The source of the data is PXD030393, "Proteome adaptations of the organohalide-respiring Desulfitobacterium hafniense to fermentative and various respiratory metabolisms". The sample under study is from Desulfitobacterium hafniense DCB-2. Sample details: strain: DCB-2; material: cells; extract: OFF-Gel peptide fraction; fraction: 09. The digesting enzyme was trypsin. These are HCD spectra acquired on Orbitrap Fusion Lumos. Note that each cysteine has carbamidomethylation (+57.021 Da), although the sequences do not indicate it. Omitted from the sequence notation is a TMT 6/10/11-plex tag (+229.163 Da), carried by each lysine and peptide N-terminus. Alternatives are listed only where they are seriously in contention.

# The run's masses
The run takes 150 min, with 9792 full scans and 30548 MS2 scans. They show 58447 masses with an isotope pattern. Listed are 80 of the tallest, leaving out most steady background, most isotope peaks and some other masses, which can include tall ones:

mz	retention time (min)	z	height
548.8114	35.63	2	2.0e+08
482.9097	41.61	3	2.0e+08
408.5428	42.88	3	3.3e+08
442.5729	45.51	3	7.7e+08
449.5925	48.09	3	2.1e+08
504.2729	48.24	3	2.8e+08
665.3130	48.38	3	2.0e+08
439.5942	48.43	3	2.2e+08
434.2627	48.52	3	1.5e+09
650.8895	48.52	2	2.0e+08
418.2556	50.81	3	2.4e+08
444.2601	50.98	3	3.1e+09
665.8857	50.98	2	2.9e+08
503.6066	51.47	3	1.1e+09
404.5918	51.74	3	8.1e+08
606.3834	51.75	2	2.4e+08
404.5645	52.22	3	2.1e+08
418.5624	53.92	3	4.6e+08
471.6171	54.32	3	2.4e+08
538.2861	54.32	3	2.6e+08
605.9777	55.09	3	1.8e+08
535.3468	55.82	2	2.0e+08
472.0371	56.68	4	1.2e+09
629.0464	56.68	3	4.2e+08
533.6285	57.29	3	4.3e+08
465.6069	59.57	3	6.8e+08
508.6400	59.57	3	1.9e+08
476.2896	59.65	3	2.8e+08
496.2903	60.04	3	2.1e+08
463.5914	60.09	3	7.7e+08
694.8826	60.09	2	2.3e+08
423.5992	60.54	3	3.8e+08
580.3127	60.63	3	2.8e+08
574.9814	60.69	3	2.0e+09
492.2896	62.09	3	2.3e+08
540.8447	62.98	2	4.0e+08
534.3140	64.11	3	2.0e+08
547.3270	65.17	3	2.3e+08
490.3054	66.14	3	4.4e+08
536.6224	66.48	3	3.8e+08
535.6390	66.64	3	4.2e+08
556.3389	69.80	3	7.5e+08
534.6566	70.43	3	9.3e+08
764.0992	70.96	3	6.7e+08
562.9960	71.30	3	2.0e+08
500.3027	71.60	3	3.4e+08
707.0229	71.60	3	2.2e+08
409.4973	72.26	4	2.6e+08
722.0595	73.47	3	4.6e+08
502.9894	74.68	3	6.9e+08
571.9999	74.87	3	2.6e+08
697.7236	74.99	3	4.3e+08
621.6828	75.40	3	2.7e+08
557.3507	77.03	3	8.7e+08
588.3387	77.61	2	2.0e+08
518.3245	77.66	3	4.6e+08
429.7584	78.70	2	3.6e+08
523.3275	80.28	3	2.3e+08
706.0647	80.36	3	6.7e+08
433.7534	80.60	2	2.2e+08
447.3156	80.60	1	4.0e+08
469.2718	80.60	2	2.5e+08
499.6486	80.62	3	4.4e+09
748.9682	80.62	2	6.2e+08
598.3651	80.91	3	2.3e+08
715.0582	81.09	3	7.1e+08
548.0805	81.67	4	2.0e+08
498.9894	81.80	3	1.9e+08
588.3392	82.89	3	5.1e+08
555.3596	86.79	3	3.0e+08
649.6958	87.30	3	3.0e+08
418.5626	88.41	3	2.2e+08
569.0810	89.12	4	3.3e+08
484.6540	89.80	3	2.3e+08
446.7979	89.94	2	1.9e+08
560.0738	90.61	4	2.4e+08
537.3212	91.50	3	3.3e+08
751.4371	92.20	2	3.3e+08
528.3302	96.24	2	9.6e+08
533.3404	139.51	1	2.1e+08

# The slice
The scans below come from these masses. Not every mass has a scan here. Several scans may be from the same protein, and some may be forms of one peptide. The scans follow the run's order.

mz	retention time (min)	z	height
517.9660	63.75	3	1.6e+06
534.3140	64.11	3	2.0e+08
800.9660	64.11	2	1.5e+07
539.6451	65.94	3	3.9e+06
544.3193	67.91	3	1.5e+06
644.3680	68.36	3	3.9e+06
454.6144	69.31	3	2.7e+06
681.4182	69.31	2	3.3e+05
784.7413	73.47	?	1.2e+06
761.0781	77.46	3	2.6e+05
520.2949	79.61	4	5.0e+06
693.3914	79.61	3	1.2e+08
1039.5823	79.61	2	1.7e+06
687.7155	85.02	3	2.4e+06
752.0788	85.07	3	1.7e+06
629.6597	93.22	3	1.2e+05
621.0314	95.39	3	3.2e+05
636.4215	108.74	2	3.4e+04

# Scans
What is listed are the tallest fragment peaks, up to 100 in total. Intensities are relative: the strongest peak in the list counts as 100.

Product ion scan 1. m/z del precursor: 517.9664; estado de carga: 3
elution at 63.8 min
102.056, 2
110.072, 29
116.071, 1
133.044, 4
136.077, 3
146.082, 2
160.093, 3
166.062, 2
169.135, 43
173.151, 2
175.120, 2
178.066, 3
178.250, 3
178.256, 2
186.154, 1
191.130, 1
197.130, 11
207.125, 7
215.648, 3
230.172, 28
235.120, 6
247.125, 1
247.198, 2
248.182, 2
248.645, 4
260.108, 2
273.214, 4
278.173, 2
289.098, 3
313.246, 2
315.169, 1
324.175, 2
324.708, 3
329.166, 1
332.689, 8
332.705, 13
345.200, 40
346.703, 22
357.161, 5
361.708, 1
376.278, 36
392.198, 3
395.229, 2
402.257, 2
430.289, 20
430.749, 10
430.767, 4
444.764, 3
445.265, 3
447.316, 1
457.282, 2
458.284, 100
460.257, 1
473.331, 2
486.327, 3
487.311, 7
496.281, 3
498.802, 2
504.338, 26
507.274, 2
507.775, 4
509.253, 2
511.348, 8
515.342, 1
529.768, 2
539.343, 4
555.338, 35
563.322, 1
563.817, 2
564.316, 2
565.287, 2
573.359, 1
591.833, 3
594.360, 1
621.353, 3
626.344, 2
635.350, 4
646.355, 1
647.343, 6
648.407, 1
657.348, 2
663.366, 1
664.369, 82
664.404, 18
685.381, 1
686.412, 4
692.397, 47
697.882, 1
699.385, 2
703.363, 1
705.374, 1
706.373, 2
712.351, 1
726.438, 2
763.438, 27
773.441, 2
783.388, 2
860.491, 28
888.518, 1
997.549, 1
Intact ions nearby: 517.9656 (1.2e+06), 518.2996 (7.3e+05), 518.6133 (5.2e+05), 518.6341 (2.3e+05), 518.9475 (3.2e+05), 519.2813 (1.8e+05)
Fragment matches: y1 +K at 376.278, y2 +Q at 504.338, y3 +C at 664.369, y3^2 at 332.689, y4 +V at 763.438, y5 +P at 860.491, y5^2 at 430.749, y6 +H at 997.549, b1 +D at 345.200, b2 +I at 458.284, b3 +P at 555.338, b4 +H at 692.397, b4^2 at 346.703, b5^2 +P at 395.229, b6 +V at 888.518, b6^2 at 444.764, y2-H2O at 486.327, y2-NH3 at 487.311, y3-H2O at 646.355, y3-NH3 at 647.343, y3-NH3^2 at 324.175, a2 at 430.289, a4 at 664.404, int. PV-CO at 169.135, int. PV at 197.130, int. PH-CO at 207.125, int. PH at 235.120, int. VC at 260.108, int. CQ at 289.098, int. PVC at 357.161, imm(H) at 110.072, imm(C(cam)) at 133.044, cleaved tag at 230.172, b6^2 13C at 445.265
Assignment: DIPHPVCQK
Match probability: 0.99

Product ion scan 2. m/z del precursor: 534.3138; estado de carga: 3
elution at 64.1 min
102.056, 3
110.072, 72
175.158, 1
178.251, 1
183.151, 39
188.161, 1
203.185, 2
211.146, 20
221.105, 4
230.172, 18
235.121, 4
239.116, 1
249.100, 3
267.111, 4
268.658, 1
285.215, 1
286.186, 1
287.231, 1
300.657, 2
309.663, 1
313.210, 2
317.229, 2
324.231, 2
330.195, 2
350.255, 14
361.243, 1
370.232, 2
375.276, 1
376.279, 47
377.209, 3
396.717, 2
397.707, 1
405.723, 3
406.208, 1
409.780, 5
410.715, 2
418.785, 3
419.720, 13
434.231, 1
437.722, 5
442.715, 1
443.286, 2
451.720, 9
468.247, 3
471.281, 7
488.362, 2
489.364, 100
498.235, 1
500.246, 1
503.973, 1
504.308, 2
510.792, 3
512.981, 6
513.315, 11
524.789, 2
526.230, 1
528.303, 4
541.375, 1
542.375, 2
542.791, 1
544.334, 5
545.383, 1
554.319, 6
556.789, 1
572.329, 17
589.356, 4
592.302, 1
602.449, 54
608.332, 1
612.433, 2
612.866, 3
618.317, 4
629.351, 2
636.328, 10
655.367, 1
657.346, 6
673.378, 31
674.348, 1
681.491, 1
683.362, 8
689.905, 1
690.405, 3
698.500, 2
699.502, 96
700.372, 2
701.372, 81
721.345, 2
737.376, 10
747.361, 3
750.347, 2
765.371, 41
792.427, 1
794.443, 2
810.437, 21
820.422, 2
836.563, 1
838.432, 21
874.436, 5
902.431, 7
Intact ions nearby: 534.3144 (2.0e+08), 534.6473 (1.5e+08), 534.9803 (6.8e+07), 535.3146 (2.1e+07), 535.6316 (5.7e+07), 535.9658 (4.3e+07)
Fragment matches: y1 +K at 376.279, y2 +L at 489.364, y3 +L at 602.449, y4 +P at 699.502, y4^2 at 350.255, y5 +H at 836.563, y5^2 at 418.785, y9^2 at 612.866, b1 +M(ox) at 377.209, b2 +G at 434.231, b4 +TT at 636.328, b5 +E at 765.371, b6 +H at 902.431, b6^2 at 451.720, b7^2 +P at 500.246, b8^2 +L at 556.789, y4-H2O at 681.491, b2-CH4SO at 370.232, b3-CH4SO at 471.281, b4-CH4SO at 572.329, b4-H2O at 618.317, b5-CH4SO at 701.372, b5-H2O at 747.361, b6-CH4SO at 838.432, b6-H2O^2 at 442.715, a4 at 608.332, a5 at 737.376, a6 at 874.436, prec-CH4SO^3 at 512.981, int. PL-CO at 183.151, int. PL at 211.146, int. HP at 235.121, int. EH-CO at 239.116, int. EH-H2O at 249.100, int. EH at 267.111, int. PLL at 324.231, imm(E) at 102.056, imm(H) at 110.072, cleaved tag at 230.172
Assignment: M(ox)GTTEHPLLK
Match probability: 0.99

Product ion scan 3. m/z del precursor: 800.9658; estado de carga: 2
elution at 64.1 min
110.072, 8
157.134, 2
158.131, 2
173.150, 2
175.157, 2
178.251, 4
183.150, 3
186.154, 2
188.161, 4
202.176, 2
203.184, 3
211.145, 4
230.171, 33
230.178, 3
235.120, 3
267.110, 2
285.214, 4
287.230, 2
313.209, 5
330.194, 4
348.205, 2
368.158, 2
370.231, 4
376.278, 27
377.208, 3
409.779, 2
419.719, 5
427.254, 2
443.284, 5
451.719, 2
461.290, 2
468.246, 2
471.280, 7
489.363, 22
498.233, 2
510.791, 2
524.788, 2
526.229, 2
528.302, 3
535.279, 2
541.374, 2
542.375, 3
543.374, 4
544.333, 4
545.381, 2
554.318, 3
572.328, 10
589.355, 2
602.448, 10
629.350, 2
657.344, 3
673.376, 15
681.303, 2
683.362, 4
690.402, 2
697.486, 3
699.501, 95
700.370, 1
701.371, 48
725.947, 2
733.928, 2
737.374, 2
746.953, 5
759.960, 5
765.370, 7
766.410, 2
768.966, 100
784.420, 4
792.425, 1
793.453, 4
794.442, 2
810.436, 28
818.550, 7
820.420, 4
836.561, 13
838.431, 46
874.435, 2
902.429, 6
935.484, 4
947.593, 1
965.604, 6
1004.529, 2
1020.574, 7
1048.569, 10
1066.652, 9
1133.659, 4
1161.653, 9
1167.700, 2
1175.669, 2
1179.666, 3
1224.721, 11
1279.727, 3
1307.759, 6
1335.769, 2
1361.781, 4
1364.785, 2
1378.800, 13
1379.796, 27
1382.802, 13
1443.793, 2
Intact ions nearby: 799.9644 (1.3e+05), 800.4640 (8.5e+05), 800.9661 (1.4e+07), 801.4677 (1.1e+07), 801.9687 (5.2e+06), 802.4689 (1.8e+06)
Same neutral mass as scan 2, at another charge and at about the same time. The peaks in common include that scan's b5, b6, b6^2, y1, y2, y3, y4 and y5.
Fragment matches: y1 +K at 376.278, y2 +L at 489.363, y3 +L at 602.448, y4 +P at 699.501, y5 +H at 836.561, y6 +E at 965.604, y7 +T at 1066.652, y8 +T at 1167.700, y9 +G at 1224.721, b1 +M(ox) at 377.208, b3 +GT at 535.279, b5 +TE at 765.370, b6 +H at 902.429, b6^2 at 451.719, y6-H2O at 947.593, b2-CH4SO at 370.231, b3-CH4SO at 471.280, b4-CH4SO at 572.328, b5-CH4SO at 701.371, b6-CH4SO at 838.431, b7-CH4SO at 935.484, b8-CH4SO at 1048.569, b9-CH4SO at 1161.653, a5 at 737.374, a6 at 874.435, prec-CH4SO^2 at 768.966, int. HPL at 348.205, int. TEH at 368.158, int. HPLL at 461.290, imm(H) at 110.072, cleaved tag at 230.171
Assignment: M(ox)GTTEHPLLK
Match probability: 0.99

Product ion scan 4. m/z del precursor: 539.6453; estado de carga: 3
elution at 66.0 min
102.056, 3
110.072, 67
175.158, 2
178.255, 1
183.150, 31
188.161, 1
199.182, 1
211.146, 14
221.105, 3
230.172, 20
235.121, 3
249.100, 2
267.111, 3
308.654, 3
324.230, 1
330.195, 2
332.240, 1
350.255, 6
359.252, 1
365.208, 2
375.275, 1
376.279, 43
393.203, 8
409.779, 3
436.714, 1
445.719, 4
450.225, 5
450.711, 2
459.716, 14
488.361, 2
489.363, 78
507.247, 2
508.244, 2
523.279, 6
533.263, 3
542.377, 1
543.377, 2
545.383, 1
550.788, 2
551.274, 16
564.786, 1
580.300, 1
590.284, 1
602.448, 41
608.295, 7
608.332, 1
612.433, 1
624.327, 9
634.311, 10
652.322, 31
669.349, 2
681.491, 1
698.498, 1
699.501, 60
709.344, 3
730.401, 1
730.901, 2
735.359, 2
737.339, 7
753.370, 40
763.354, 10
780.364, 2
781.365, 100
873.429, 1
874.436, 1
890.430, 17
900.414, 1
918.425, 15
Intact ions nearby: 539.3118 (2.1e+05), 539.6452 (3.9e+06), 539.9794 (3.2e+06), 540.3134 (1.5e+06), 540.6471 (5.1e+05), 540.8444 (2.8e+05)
Compared with scan 2, the neutral mass is about 15.99 Da heavier. Recurring here: scan 2's y1, y2, y3, y4 and y4^2. Moved by the same mass: scan 2's b1 to 393.203, b2 to 450.225, b4 to 652.322, b5 to 781.365, b6 to 918.425.
Fragment matches: y1 +K at 376.279, y2 +L at 489.363, y3 +L at 602.448, y4 +P at 699.501, y4^2 at 350.255, b1 +M(diox) at 393.203, b2 +G at 450.225, b3 +T at 551.274, b4 +T at 652.322, b5 +E at 781.365, b6 +H at 918.425, b6^2 at 459.716, b7^2 +P at 508.244, b8^2 +L at 564.786, y1-NH3 at 359.252, y4-H2O at 681.491, b3-H2O at 533.263, b4-H2O at 634.311, b5-H2O at 763.354, b6-H2O at 900.414, b6-H2O^2 at 450.711, a1 at 365.208, a3 at 523.279, a4 at 624.327, a5 at 753.370, a6 at 890.430, int. PL-CO at 183.150, int. PL at 211.146, int. HP at 235.121, int. EH-H2O at 249.100, int. EH at 267.111, int. PLL at 324.230, imm(E) at 102.056, imm(H) at 110.072, cleaved tag at 230.172
Assignment: M(diox)GTTEHPLLK
Match probability: 0.90

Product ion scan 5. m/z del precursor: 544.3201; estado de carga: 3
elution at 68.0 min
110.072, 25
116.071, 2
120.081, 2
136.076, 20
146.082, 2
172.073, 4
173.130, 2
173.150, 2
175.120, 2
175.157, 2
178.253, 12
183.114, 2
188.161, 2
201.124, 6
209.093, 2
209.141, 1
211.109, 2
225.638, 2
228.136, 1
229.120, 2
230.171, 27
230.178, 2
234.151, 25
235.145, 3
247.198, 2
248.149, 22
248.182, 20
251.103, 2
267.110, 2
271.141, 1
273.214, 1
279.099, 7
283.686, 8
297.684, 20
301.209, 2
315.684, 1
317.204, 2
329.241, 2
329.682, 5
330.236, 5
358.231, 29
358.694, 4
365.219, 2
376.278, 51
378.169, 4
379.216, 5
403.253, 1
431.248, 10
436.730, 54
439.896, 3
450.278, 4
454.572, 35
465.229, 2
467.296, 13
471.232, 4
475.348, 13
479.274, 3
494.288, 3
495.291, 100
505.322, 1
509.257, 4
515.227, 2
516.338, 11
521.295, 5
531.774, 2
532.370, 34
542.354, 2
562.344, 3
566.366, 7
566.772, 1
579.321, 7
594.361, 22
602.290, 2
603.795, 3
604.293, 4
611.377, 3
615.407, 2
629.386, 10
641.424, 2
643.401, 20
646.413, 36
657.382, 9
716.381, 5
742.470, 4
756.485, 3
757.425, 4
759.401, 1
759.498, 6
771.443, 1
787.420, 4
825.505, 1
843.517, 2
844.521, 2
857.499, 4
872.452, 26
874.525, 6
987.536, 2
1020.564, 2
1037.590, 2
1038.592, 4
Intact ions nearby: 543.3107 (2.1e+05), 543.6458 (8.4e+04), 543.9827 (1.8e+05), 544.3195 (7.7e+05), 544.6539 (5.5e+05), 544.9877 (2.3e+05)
Fragment matches: y1 +K at 376.278, y2 +V at 475.348, y3 +G at 532.370, y4 +N at 646.413, y5 +I at 759.498, y6 +D at 874.525, y7 +Y at 1037.590, b1 +Q at 358.231, b2 +H at 495.291, b2^2 at 248.149, b3 +V at 594.361, b3^2 at 297.684, b4 +Y at 757.425, b4^2 at 379.216, b5 +D at 872.452, b5^2 at 436.730, y4-NH3 at 629.386, y5-NH3 at 742.470, y6-NH3 at 857.499, y7-NH3 at 1020.564, a1 at 330.236, a2 at 467.296, a3 at 566.366, int. NG at 172.073, int. DI-CO at 201.124, int. IN at 228.136, int. DI at 229.120, int. YD-CO at 251.103, int. NGV at 271.141, int. YD at 279.099, int. VYD at 378.169, int. HVYD at 515.227, imm(H) at 110.072, imm(Y) at 136.076, cleaved tag at 230.171
Assignment: QHVYDINGVK
Match probability: 0.99

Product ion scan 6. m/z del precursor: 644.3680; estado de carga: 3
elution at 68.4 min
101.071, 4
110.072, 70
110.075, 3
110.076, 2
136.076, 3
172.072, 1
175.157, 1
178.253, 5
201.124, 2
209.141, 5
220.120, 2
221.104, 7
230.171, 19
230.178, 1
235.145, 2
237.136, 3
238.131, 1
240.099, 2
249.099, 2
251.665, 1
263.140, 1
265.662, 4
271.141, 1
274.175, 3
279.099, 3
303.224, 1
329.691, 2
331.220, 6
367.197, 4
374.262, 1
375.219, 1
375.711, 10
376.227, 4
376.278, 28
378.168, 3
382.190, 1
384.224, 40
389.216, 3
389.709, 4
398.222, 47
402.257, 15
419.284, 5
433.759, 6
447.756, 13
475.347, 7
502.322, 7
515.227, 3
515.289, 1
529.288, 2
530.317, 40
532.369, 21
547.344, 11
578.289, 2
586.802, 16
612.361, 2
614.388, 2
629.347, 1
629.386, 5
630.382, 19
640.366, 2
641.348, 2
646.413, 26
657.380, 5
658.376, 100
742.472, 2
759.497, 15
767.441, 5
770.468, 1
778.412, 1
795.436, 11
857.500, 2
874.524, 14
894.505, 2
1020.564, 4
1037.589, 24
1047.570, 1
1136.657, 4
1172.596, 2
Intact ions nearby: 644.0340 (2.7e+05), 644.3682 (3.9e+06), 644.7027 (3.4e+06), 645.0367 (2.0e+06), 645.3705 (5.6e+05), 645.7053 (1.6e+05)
Against scan 5, this peptide measures about 300.14 Da heavier. Shared peaks include that scan's y1, y2, y3, y4, y5, y6 and y7. Moved by the same mass, divided by the ion's charge: scan 5's b1 to 658.376 (b4 here), b2 to 795.436 (b5 here), b2^2 to 398.222 (b5^2 here), b3 to 894.505 (b6 here), b3^2 to 447.756 (b6^2 here).
Fragment matches: y1 +K at 376.278, y2 +V at 475.347, y3 +G at 532.369, y4 +N at 646.413, y5 +I at 759.497, y6 +D at 874.524, y7 +Y at 1037.589, y8 +V at 1136.657, b1 +T at 331.220, b2 +A at 402.257, b3 +Q at 530.317, b4 +Q at 658.376, b5 +H at 795.436, b5^2 at 398.222, b6 +V at 894.505, b6^2 at 447.756, b7^2 +Y at 529.288, b8 +D at 1172.596, b8^2 at 586.802, b12^2 at 778.412, y4-NH3 at 629.386, y5-NH3 at 742.472, y6-NH3 at 857.500, y7-NH3 at 1020.564, b4-H2O at 640.366, b4-NH3 at 641.348, b5-H2O^2 at 389.216, b5-NH3^2 at 389.709, b8-NH3^2 at 578.289, a1 at 303.224, a2 at 374.262, a3 at 502.322, a4 at 630.382, a5 at 767.441, int. NG at 172.072, int. HV-CO at 209.141, int. VY-CO at 235.145, int. HV at 237.136, int. VY at 263.140, int. NGV at 271.141, int. YD at 279.099, int. VYD at 378.168, int. INGV at 384.224, int. HVYD at 515.227, imm(Q) at 101.071, imm(H) at 110.072, imm(Y) at 136.076, cleaved tag at 230.171
Assignment: TAQQHVYDINGVK
Match probability: 0.99

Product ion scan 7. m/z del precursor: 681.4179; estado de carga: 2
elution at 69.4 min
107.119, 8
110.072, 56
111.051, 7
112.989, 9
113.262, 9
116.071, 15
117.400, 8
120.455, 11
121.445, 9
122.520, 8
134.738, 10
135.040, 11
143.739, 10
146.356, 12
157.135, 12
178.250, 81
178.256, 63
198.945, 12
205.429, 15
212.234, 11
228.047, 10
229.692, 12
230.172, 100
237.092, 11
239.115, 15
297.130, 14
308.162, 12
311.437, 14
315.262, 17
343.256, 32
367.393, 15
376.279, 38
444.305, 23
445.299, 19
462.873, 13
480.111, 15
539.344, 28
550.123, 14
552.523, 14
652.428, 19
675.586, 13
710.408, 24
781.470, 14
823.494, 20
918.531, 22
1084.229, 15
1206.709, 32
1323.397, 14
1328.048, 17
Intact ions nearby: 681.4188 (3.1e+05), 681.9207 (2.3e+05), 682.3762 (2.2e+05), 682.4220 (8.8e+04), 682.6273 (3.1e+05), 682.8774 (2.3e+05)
Fragment matches: y1 +K at 376.279, y2 +Y at 539.344, y3 +L at 652.428, y4 +E at 781.470, y5 +H at 918.531, b1 +I at 343.256, b2 +T at 444.305, b4 +HE at 710.408, b5 +L at 823.494, a1 at 315.262, imm(H) at 110.072, cleaved tag at 230.172
Assignment: ITHELYK
Match probability: 0.99

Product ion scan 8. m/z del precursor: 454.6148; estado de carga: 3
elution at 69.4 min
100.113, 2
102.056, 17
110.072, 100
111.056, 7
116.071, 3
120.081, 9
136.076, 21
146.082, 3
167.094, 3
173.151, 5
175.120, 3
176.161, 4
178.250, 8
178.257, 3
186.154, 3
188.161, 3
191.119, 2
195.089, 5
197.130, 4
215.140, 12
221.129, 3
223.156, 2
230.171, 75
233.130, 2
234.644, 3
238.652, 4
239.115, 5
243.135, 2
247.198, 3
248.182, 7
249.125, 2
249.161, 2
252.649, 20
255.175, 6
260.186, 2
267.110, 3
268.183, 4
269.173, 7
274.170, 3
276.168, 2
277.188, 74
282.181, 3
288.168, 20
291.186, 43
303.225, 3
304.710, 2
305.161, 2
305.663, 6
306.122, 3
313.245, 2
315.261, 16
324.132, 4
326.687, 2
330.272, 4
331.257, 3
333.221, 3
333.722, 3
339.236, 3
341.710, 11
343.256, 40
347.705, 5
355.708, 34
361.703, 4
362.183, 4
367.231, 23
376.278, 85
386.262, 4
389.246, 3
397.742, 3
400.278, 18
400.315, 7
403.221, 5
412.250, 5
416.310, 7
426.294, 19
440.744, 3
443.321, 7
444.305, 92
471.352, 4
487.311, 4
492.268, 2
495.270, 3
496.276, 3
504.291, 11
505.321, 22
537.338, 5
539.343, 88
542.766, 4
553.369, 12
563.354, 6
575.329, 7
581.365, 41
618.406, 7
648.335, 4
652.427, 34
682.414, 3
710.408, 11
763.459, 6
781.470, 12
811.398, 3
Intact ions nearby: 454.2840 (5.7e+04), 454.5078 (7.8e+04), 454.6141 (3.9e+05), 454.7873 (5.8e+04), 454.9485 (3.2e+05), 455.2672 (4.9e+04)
The same neutral mass as scan 7, at another charge and at about the same time. Shared peaks include that scan's b1, b2, b4, y1, y2, y3 and y4.
Fragment matches: y1 +K at 376.278, y2 +Y at 539.343, y3 +L at 652.427, y4 +E at 781.470, b1 +I at 343.256, b2 +T at 444.305, b3 +H at 581.365, b3^2 at 291.186, b4 +E at 710.408, b4^2 at 355.708, b5^2 +L at 412.250, y4-H2O at 763.459, b2-H2O at 426.294, b3-H2O at 563.354, b3-H2O^2 at 282.181, a1 at 315.261, a2 at 416.310, a3 at 553.369, a4 at 682.414, int. EL-CO at 215.140, int. TH at 239.115, int. EL at 243.135, int. HE at 267.110, imm(E) at 102.056, imm(H) at 110.072, imm(Y) at 136.076, cleaved tag at 230.171
Assignment: ITHELYK
Match probability: 0.99

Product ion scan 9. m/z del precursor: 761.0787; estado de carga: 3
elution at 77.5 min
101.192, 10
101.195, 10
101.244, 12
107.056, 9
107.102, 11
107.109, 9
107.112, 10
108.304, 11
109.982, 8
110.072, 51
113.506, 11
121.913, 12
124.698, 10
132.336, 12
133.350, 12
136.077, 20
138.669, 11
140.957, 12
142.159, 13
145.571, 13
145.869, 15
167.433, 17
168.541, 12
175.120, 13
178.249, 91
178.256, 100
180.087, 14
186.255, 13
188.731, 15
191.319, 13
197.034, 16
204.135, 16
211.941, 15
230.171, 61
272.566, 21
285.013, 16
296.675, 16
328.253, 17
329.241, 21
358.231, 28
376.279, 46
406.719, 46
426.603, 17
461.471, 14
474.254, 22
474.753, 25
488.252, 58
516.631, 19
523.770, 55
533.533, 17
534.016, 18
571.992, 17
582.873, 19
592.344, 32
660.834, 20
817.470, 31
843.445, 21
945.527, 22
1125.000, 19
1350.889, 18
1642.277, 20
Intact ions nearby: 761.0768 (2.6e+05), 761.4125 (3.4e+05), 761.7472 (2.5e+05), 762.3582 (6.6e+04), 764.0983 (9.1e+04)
Fragment matches: y1 +K at 376.279, b1 +Q at 358.231, b3 +PH at 592.344, b3^2 at 296.675, b5^2 +YG at 406.719, b6^2 +Y at 488.252, b7^2 +A at 523.770, y5-CH4SO at 817.470, y6-CH4SO at 945.527, imm(H) at 110.072, imm(Y) at 136.077, cleaved tag at 230.171
Assignment: QPHYGYALLQTM(ox)QEK
Match probability: 0.55

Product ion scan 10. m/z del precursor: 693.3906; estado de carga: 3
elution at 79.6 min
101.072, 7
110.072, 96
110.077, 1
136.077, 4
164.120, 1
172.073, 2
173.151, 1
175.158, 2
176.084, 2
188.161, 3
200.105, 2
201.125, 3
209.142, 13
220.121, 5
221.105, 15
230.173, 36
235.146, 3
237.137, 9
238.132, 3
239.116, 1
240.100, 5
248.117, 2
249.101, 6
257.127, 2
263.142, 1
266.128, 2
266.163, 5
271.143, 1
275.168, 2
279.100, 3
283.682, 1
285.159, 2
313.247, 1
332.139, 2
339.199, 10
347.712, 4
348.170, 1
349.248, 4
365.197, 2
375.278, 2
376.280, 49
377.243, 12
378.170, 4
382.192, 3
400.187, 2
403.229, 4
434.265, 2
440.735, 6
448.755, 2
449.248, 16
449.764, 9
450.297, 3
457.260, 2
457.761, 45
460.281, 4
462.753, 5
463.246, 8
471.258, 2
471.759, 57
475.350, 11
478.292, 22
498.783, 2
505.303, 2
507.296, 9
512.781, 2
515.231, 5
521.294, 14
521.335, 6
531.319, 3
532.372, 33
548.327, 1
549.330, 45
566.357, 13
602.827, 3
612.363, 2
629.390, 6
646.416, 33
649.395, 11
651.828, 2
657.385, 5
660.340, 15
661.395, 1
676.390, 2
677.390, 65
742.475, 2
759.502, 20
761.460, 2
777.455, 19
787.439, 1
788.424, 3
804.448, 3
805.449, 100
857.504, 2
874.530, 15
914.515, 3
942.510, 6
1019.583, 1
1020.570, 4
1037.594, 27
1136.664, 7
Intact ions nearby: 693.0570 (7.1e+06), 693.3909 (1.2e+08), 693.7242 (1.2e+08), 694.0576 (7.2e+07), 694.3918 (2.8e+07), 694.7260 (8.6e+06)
Relative to scan 6, the neutral mass is about 147.07 Da heavier. The peaks in common include scan 6's y1, y2, y3, y4, y5, y6, y7 and y8. Shifted by that mass: that scan's b1 to 478.292 (b2 here), b2 to 549.330 (b3 here), b3 to 677.390 (b4 here), b4 to 805.449 (b5 here), b5 to 942.510 (b6 here).
Fragment matches: y1 +K at 376.280, y2 +V at 475.350, y3 +G at 532.372, y4 +N at 646.416, y5 +I at 759.502, y6 +D at 874.530, y7 +Y at 1037.594, y8 +V at 1136.664, b1 +F at 377.243, b2 +T at 478.292, b3 +A at 549.330, b4 +Q at 677.390, b5 +Q at 805.449, b6 +H at 942.510, b6^2 at 471.759, b7^2 +V at 521.294, b8^2 +Y at 602.827, b9^2 +D at 660.340, y4-NH3 at 629.390, y5-NH3 at 742.475, y6-NH3 at 857.504, y7-H2O at 1019.583, y7-NH3 at 1020.570, b2-H2O at 460.281, b3-H2O at 531.319, b5-H2O at 787.439, b5-NH3 at 788.424, b6-H2O^2 at 462.753, b6-NH3^2 at 463.246, b7-NH3^2 at 512.781, b9-NH3^2 at 651.828, a1 at 349.248, a2 at 450.297, a3 at 521.335, a4 at 649.395, a5 at 777.455, a6 at 914.515, int. NG at 172.073, int. AQ at 200.105, int. HV-CO at 209.142, int. VY-CO at 235.146, int. HV at 237.137, int. QH-CO at 238.132, int. QQ at 257.127, int. VY at 263.142, int. QH at 266.128, int. NGV at 271.143, int. YD at 279.100, int. ING at 285.159, int. QHV at 365.197, int. VYD at 378.170, int. DING at 400.187, int. HVYD at 515.231, imm(Q) at 101.072, imm(H) at 110.072, imm(Y) at 136.077, cleaved tag at 230.173
Assignment: FTAQQHVYDINGVK
Match probability: 0.99

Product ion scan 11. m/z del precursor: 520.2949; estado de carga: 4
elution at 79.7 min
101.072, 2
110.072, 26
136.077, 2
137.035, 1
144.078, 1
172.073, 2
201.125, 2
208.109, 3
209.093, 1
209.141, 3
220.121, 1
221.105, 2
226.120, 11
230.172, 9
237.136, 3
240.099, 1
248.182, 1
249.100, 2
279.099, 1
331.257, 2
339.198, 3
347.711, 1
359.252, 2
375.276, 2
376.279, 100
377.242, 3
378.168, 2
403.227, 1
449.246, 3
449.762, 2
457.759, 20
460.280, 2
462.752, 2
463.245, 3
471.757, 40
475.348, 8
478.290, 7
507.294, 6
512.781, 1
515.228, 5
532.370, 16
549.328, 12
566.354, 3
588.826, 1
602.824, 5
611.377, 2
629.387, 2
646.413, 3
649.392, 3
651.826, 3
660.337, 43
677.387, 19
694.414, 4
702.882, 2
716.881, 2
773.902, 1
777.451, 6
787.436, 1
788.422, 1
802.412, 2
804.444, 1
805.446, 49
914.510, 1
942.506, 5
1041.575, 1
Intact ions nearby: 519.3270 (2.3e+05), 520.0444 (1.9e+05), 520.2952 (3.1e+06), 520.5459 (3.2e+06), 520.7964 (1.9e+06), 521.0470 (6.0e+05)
Same neutral mass as scan 10, at another charge and at about the same time. Recurring here: that scan's b6, b6^2, b8^2, b9^2, y1, y2, y3 and y4.
Fragment matches: y1 +K at 376.279, y2 +V at 475.348, y3 +G at 532.370, y4 +N at 646.413, b1 +F at 377.242, b2 +T at 478.290, b3 +A at 549.328, b4 +Q at 677.387, b5 +Q at 805.446, b6 +H at 942.506, b6^2 at 471.757, b7 +V at 1041.575, b8^2 +Y at 602.824, b9^2 +D at 660.337, b10^2 +I at 716.881, b11^2 +N at 773.902, b12^2 +G at 802.412, y1-NH3 at 359.252, y4-NH3 at 629.387, b2-H2O at 460.280, b5-H2O at 787.436, b5-NH3 at 788.422, b6-H2O^2 at 462.752, b6-NH3^2 at 463.245, b7-NH3^2 at 512.781, b9-NH3^2 at 651.826, a4 at 649.392, a5 at 777.451, a6 at 914.510, int. NG-CO at 144.078, int. NG at 172.073, int. HV-CO at 209.141, int. HV at 237.136, int. YD at 279.099, int. VYD at 378.168, int. HVYD at 515.228, imm(Q) at 101.072, imm(H) at 110.072, imm(Y) at 136.077, cleaved tag at 230.172
Assignment: FTAQQHVYDINGVK
Match probability: 0.99

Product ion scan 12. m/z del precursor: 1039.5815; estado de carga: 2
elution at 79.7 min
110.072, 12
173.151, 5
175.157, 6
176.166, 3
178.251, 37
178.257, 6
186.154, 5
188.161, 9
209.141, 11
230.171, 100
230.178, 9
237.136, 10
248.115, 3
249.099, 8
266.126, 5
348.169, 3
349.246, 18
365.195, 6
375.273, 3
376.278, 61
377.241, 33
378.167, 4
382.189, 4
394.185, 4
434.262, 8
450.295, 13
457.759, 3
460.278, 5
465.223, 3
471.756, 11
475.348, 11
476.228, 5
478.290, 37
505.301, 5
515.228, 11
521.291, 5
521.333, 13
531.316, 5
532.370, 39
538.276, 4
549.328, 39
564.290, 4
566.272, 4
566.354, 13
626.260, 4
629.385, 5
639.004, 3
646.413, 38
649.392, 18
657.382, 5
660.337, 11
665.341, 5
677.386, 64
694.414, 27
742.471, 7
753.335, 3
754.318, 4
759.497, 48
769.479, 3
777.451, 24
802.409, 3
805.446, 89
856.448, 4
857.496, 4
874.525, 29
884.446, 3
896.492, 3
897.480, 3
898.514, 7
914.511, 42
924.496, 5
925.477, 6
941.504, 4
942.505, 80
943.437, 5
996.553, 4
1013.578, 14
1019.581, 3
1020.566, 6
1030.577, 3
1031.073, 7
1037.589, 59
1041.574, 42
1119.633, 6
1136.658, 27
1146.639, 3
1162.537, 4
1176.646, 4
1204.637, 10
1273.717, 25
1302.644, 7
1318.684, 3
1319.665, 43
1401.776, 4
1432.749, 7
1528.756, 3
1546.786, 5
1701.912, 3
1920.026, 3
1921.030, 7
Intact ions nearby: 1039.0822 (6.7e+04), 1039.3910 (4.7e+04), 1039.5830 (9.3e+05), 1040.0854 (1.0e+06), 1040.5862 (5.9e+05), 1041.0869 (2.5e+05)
Same neutral mass as scan 10, at another charge and at about the same time. Shared peaks include that scan's y1, y2, y3, y4, y5, y6, y7 and y8.
Fragment matches: y1 +K at 376.278, y2 +V at 475.348, y3 +G at 532.370, y4 +N at 646.413, y5 +I at 759.497, y6 +D at 874.525, y7 +Y at 1037.589, y8 +V at 1136.658, y9 +H at 1273.717, y10 +Q at 1401.776, y13 +TAQ at 1701.912, b1 +F at 377.241, b2 +T at 478.290, b3 +A at 549.328, b4 +Q at 677.386, b5 +Q at 805.446, b6 +H at 942.505, b7 +V at 1041.574, b7^2 at 521.291, b8 +Y at 1204.637, b9 +D at 1319.665, b9^2 at 660.337, b10 +I at 1432.749, b11 +N at 1546.786, b12^2 +G at 802.409, y4-NH3 at 629.385, y5-NH3 at 742.471, y6-NH3 at 857.496, y7-H2O at 1019.581, y7-NH3 at 1020.566, y8-NH3 at 1119.633, b2-H2O at 460.278, b3-H2O at 531.316, b6-H2O at 924.496, b6-NH3 at 925.477, b9-NH3 at 1302.644, a1 at 349.246, a2 at 450.295, a3 at 521.333, a4 at 649.392, a5 at 777.451, a6 at 914.511, a7 at 1013.578, a8 at 1176.646, prec-H2O^2 at 1030.577, prec-NH3^2 at 1031.073, int. HV-CO at 209.141, int. HV at 237.136, int. QH at 266.126, int. QHV at 365.195, int. VYD at 378.167, int. QQH at 394.185, int. AQQH at 465.223, int. HVYD at 515.228, imm(H) at 110.072, cleaved tag at 230.171
Assignment: FTAQQHVYDINGVK
Match probability: 0.99

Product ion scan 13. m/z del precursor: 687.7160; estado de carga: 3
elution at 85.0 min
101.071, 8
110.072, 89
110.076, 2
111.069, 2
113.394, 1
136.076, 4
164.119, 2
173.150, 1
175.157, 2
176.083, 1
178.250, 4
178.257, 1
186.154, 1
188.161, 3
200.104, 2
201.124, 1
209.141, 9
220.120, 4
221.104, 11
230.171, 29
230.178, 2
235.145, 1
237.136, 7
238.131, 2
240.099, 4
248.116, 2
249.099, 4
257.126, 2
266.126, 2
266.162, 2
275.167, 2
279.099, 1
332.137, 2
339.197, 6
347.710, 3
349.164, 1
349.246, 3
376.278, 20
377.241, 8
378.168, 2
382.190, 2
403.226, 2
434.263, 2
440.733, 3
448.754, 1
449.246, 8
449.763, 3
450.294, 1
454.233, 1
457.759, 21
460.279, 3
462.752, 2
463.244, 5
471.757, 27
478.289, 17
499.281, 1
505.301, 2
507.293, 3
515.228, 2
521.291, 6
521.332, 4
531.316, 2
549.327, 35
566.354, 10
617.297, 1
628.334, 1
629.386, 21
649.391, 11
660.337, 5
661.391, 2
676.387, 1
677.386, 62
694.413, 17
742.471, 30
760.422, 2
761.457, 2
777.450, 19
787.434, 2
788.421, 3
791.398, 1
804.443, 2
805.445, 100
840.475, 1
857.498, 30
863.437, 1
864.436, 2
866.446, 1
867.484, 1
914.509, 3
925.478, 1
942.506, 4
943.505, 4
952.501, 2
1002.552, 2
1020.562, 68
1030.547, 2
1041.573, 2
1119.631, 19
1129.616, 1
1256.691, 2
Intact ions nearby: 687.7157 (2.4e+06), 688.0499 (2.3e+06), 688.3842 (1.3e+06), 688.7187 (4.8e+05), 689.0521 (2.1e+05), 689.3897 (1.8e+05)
Against scan 12, the neutral mass is about 17.02 Da lighter. The peaks in common include scan 12's b3, b4, b5, b6, b7, b7^2, b9^2 and y1. Shifted by that mass: that scan's y4 to 629.386, y5 to 742.471, y6 to 857.498, y7 to 1020.562, y8 to 1119.631.
Fragment matches: y1 +K at 376.278, y4 +N(-nh3)GV at 629.386, y5 +I at 742.471, y6 +D at 857.498, y7 +Y at 1020.562, y8 +V at 1119.631, y9 +H at 1256.691, b1 +F at 377.241, b2 +T at 478.289, b3 +A at 549.327, b4 +Q at 677.386, b5 +Q at 805.445, b6 +H at 942.506, b6^2 at 471.757, b7 +V at 1041.573, b7^2 at 521.291, b9^2 +YD at 660.337, y6-NH3 at 840.475, y7-H2O at 1002.552, b2-H2O at 460.279, b3-H2O at 531.316, b5-H2O at 787.434, b5-NH3 at 788.421, b6-NH3 at 925.478, b6-H2O^2 at 462.752, b6-NH3^2 at 463.244, a1 at 349.246, a2 at 450.294, a3 at 521.332, a4 at 649.391, a5 at 777.450, a6 at 914.509, int. AQ at 200.104, int. HV-CO at 209.141, int. HV at 237.136, int. QH-CO at 238.131, int. QQ at 257.126, int. QH at 266.126, int. YD at 279.099, int. VYD at 378.168, int. HVYD at 515.228, imm(Q) at 101.071, imm(H) at 110.072, imm(Y) at 136.076, cleaved tag at 230.171, b6 13C at 943.505
Assignment: FTAQQHVYDIN(-nh3)GVK
Match probability: 0.70

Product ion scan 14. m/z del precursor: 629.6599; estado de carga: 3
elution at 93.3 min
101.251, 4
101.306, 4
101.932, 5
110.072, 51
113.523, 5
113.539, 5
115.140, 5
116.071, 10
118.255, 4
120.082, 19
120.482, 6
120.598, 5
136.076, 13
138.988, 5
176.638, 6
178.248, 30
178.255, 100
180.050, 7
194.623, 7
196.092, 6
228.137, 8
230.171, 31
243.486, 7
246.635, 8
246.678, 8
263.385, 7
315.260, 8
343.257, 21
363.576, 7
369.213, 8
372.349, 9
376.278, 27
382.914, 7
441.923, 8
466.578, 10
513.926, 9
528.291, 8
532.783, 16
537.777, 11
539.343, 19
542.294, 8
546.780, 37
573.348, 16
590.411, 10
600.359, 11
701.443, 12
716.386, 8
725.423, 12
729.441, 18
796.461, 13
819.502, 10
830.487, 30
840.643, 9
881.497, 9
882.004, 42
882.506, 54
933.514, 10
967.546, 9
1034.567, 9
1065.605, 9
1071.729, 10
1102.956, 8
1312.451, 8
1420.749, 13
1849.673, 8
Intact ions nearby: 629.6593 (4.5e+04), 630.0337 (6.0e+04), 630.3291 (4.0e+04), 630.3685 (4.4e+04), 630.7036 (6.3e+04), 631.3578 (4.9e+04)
Fragment matches: -
Assignment: unassigned

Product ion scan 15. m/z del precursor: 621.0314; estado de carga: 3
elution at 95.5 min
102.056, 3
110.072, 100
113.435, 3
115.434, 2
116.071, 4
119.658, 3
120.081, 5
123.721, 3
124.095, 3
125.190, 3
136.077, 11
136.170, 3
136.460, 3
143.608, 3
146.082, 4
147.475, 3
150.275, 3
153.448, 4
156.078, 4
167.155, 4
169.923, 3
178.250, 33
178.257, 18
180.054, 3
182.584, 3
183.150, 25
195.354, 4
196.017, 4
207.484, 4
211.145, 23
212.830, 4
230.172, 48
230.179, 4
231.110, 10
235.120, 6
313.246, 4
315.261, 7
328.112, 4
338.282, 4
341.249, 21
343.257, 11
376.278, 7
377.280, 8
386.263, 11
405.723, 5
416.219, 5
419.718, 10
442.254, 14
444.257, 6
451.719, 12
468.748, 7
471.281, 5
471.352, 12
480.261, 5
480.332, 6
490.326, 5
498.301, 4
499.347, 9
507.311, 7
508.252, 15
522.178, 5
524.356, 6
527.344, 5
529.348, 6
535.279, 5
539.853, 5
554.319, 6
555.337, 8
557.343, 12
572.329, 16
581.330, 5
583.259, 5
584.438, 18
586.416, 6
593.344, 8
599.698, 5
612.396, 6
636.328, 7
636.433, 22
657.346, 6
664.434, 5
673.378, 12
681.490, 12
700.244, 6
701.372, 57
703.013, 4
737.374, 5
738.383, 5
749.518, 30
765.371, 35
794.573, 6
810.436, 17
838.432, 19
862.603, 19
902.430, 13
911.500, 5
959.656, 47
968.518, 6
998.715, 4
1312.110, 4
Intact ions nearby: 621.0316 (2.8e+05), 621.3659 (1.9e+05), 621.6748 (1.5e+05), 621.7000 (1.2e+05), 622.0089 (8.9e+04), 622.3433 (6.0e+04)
Against scan 2, the neutral mass is about 260.15 Da heavier. The peaks in common include that scan's b4, b5, b6 and b6^2. Shifted by that mass, divided by the ion's charge: that scan's y1 to 636.433 (y3 here), y2 to 749.518 (y4 here), y3 to 862.603 (y5 here), y4 to 959.656 (y6 here), y4^2 to 480.332 (y6^2 here).
Fragment matches: y3 +KIF at 636.433, y4 +L at 749.518, y5 +L at 862.603, y6 +P at 959.656, y6^2 at 480.332, b3 +M(ox)GT at 535.279, b4 +T at 636.328, b5 +E at 765.371, b6 +H at 902.430, b6^2 at 451.719, b2-H2O at 416.219, b3-CH4SO at 471.281, b4-CH4SO at 572.329, b5-CH4SO at 701.372, b6-CH4SO at 838.432, a5 at 737.374, prec-CH4SO^3 at 599.698, int. LLK at 584.438, int. PLLK at 681.490, int. PLLKI at 794.573, imm(E) at 102.056, imm(H) at 110.072, imm(F) at 120.081, cleaved tag at 230.172
Assignment: M(ox)GTTEHPLLKIF
Match probability: 0.99

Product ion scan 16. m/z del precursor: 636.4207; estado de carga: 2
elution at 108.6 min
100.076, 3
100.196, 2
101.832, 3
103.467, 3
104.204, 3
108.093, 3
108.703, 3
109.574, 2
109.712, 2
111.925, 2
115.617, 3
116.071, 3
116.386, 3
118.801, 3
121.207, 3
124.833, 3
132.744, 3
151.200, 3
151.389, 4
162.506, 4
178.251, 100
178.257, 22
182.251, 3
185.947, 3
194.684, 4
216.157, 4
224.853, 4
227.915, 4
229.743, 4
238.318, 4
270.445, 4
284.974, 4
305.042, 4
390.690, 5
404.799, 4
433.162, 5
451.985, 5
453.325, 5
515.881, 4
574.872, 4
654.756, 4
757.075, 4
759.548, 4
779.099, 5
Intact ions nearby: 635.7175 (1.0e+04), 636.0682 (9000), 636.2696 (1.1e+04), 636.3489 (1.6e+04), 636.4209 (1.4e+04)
Fragment matches: -
Assignment: no peptide assigned

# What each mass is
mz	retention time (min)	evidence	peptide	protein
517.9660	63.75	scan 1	DIPHPVCQK	Methyltransferase type 11 (B8FR39)
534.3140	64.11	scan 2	M(ox)GTTEHPLLK	mtgA
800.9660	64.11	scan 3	M(ox)GTTEHPLLK	mtgA
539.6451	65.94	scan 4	M(diox)GTTEHPLLK	mtgA
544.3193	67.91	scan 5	QHVYDINGVK	mtgA
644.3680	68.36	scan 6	TAQQHVYDINGVK	mtgA
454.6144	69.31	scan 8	ITHELYK	Methyltransferase type 11 (B8FR39)
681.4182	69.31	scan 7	ITHELYK	Methyltransferase type 11 (B8FR39)
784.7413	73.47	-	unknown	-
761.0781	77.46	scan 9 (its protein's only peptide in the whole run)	QPHYGYALLQTM(ox)QEK (uncertain)	Transcriptional regulator, PadR-like family (B8FSL4), if the peptide is right (rests on one peptide)
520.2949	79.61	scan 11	FTAQQHVYDINGVK	mtgA
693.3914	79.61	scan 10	FTAQQHVYDINGVK	mtgA
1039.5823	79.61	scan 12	FTAQQHVYDINGVK	mtgA
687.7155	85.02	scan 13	FTAQQHVYDIN(-nh3)GVK (uncertain)	mtgA, if the peptide is right
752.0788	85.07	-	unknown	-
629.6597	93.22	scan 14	unknown	-
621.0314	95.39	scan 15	M(ox)GTTEHPLLKIF	mtgA
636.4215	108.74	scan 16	unknown	-

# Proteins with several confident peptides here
- Scans 1, 7 and 8: 2 peptides of Methyltransferase type 11 (Dhaf_1914, B8FR39). These scans cover residues 6-12 and 285-293 of its 324 residues.
- Scans 2, 3, 4, 5, 6, 10, 11, 12 and 15: 5 peptides of [methyl-Co(III) glycine betaine-specific corrinoid protein]--tetrahydrofolate methyltransferase (mtgA, Q24SP6). These scans cover residues 4-17 and 295-306 of its 306 residues. Scan 13 may belong here too.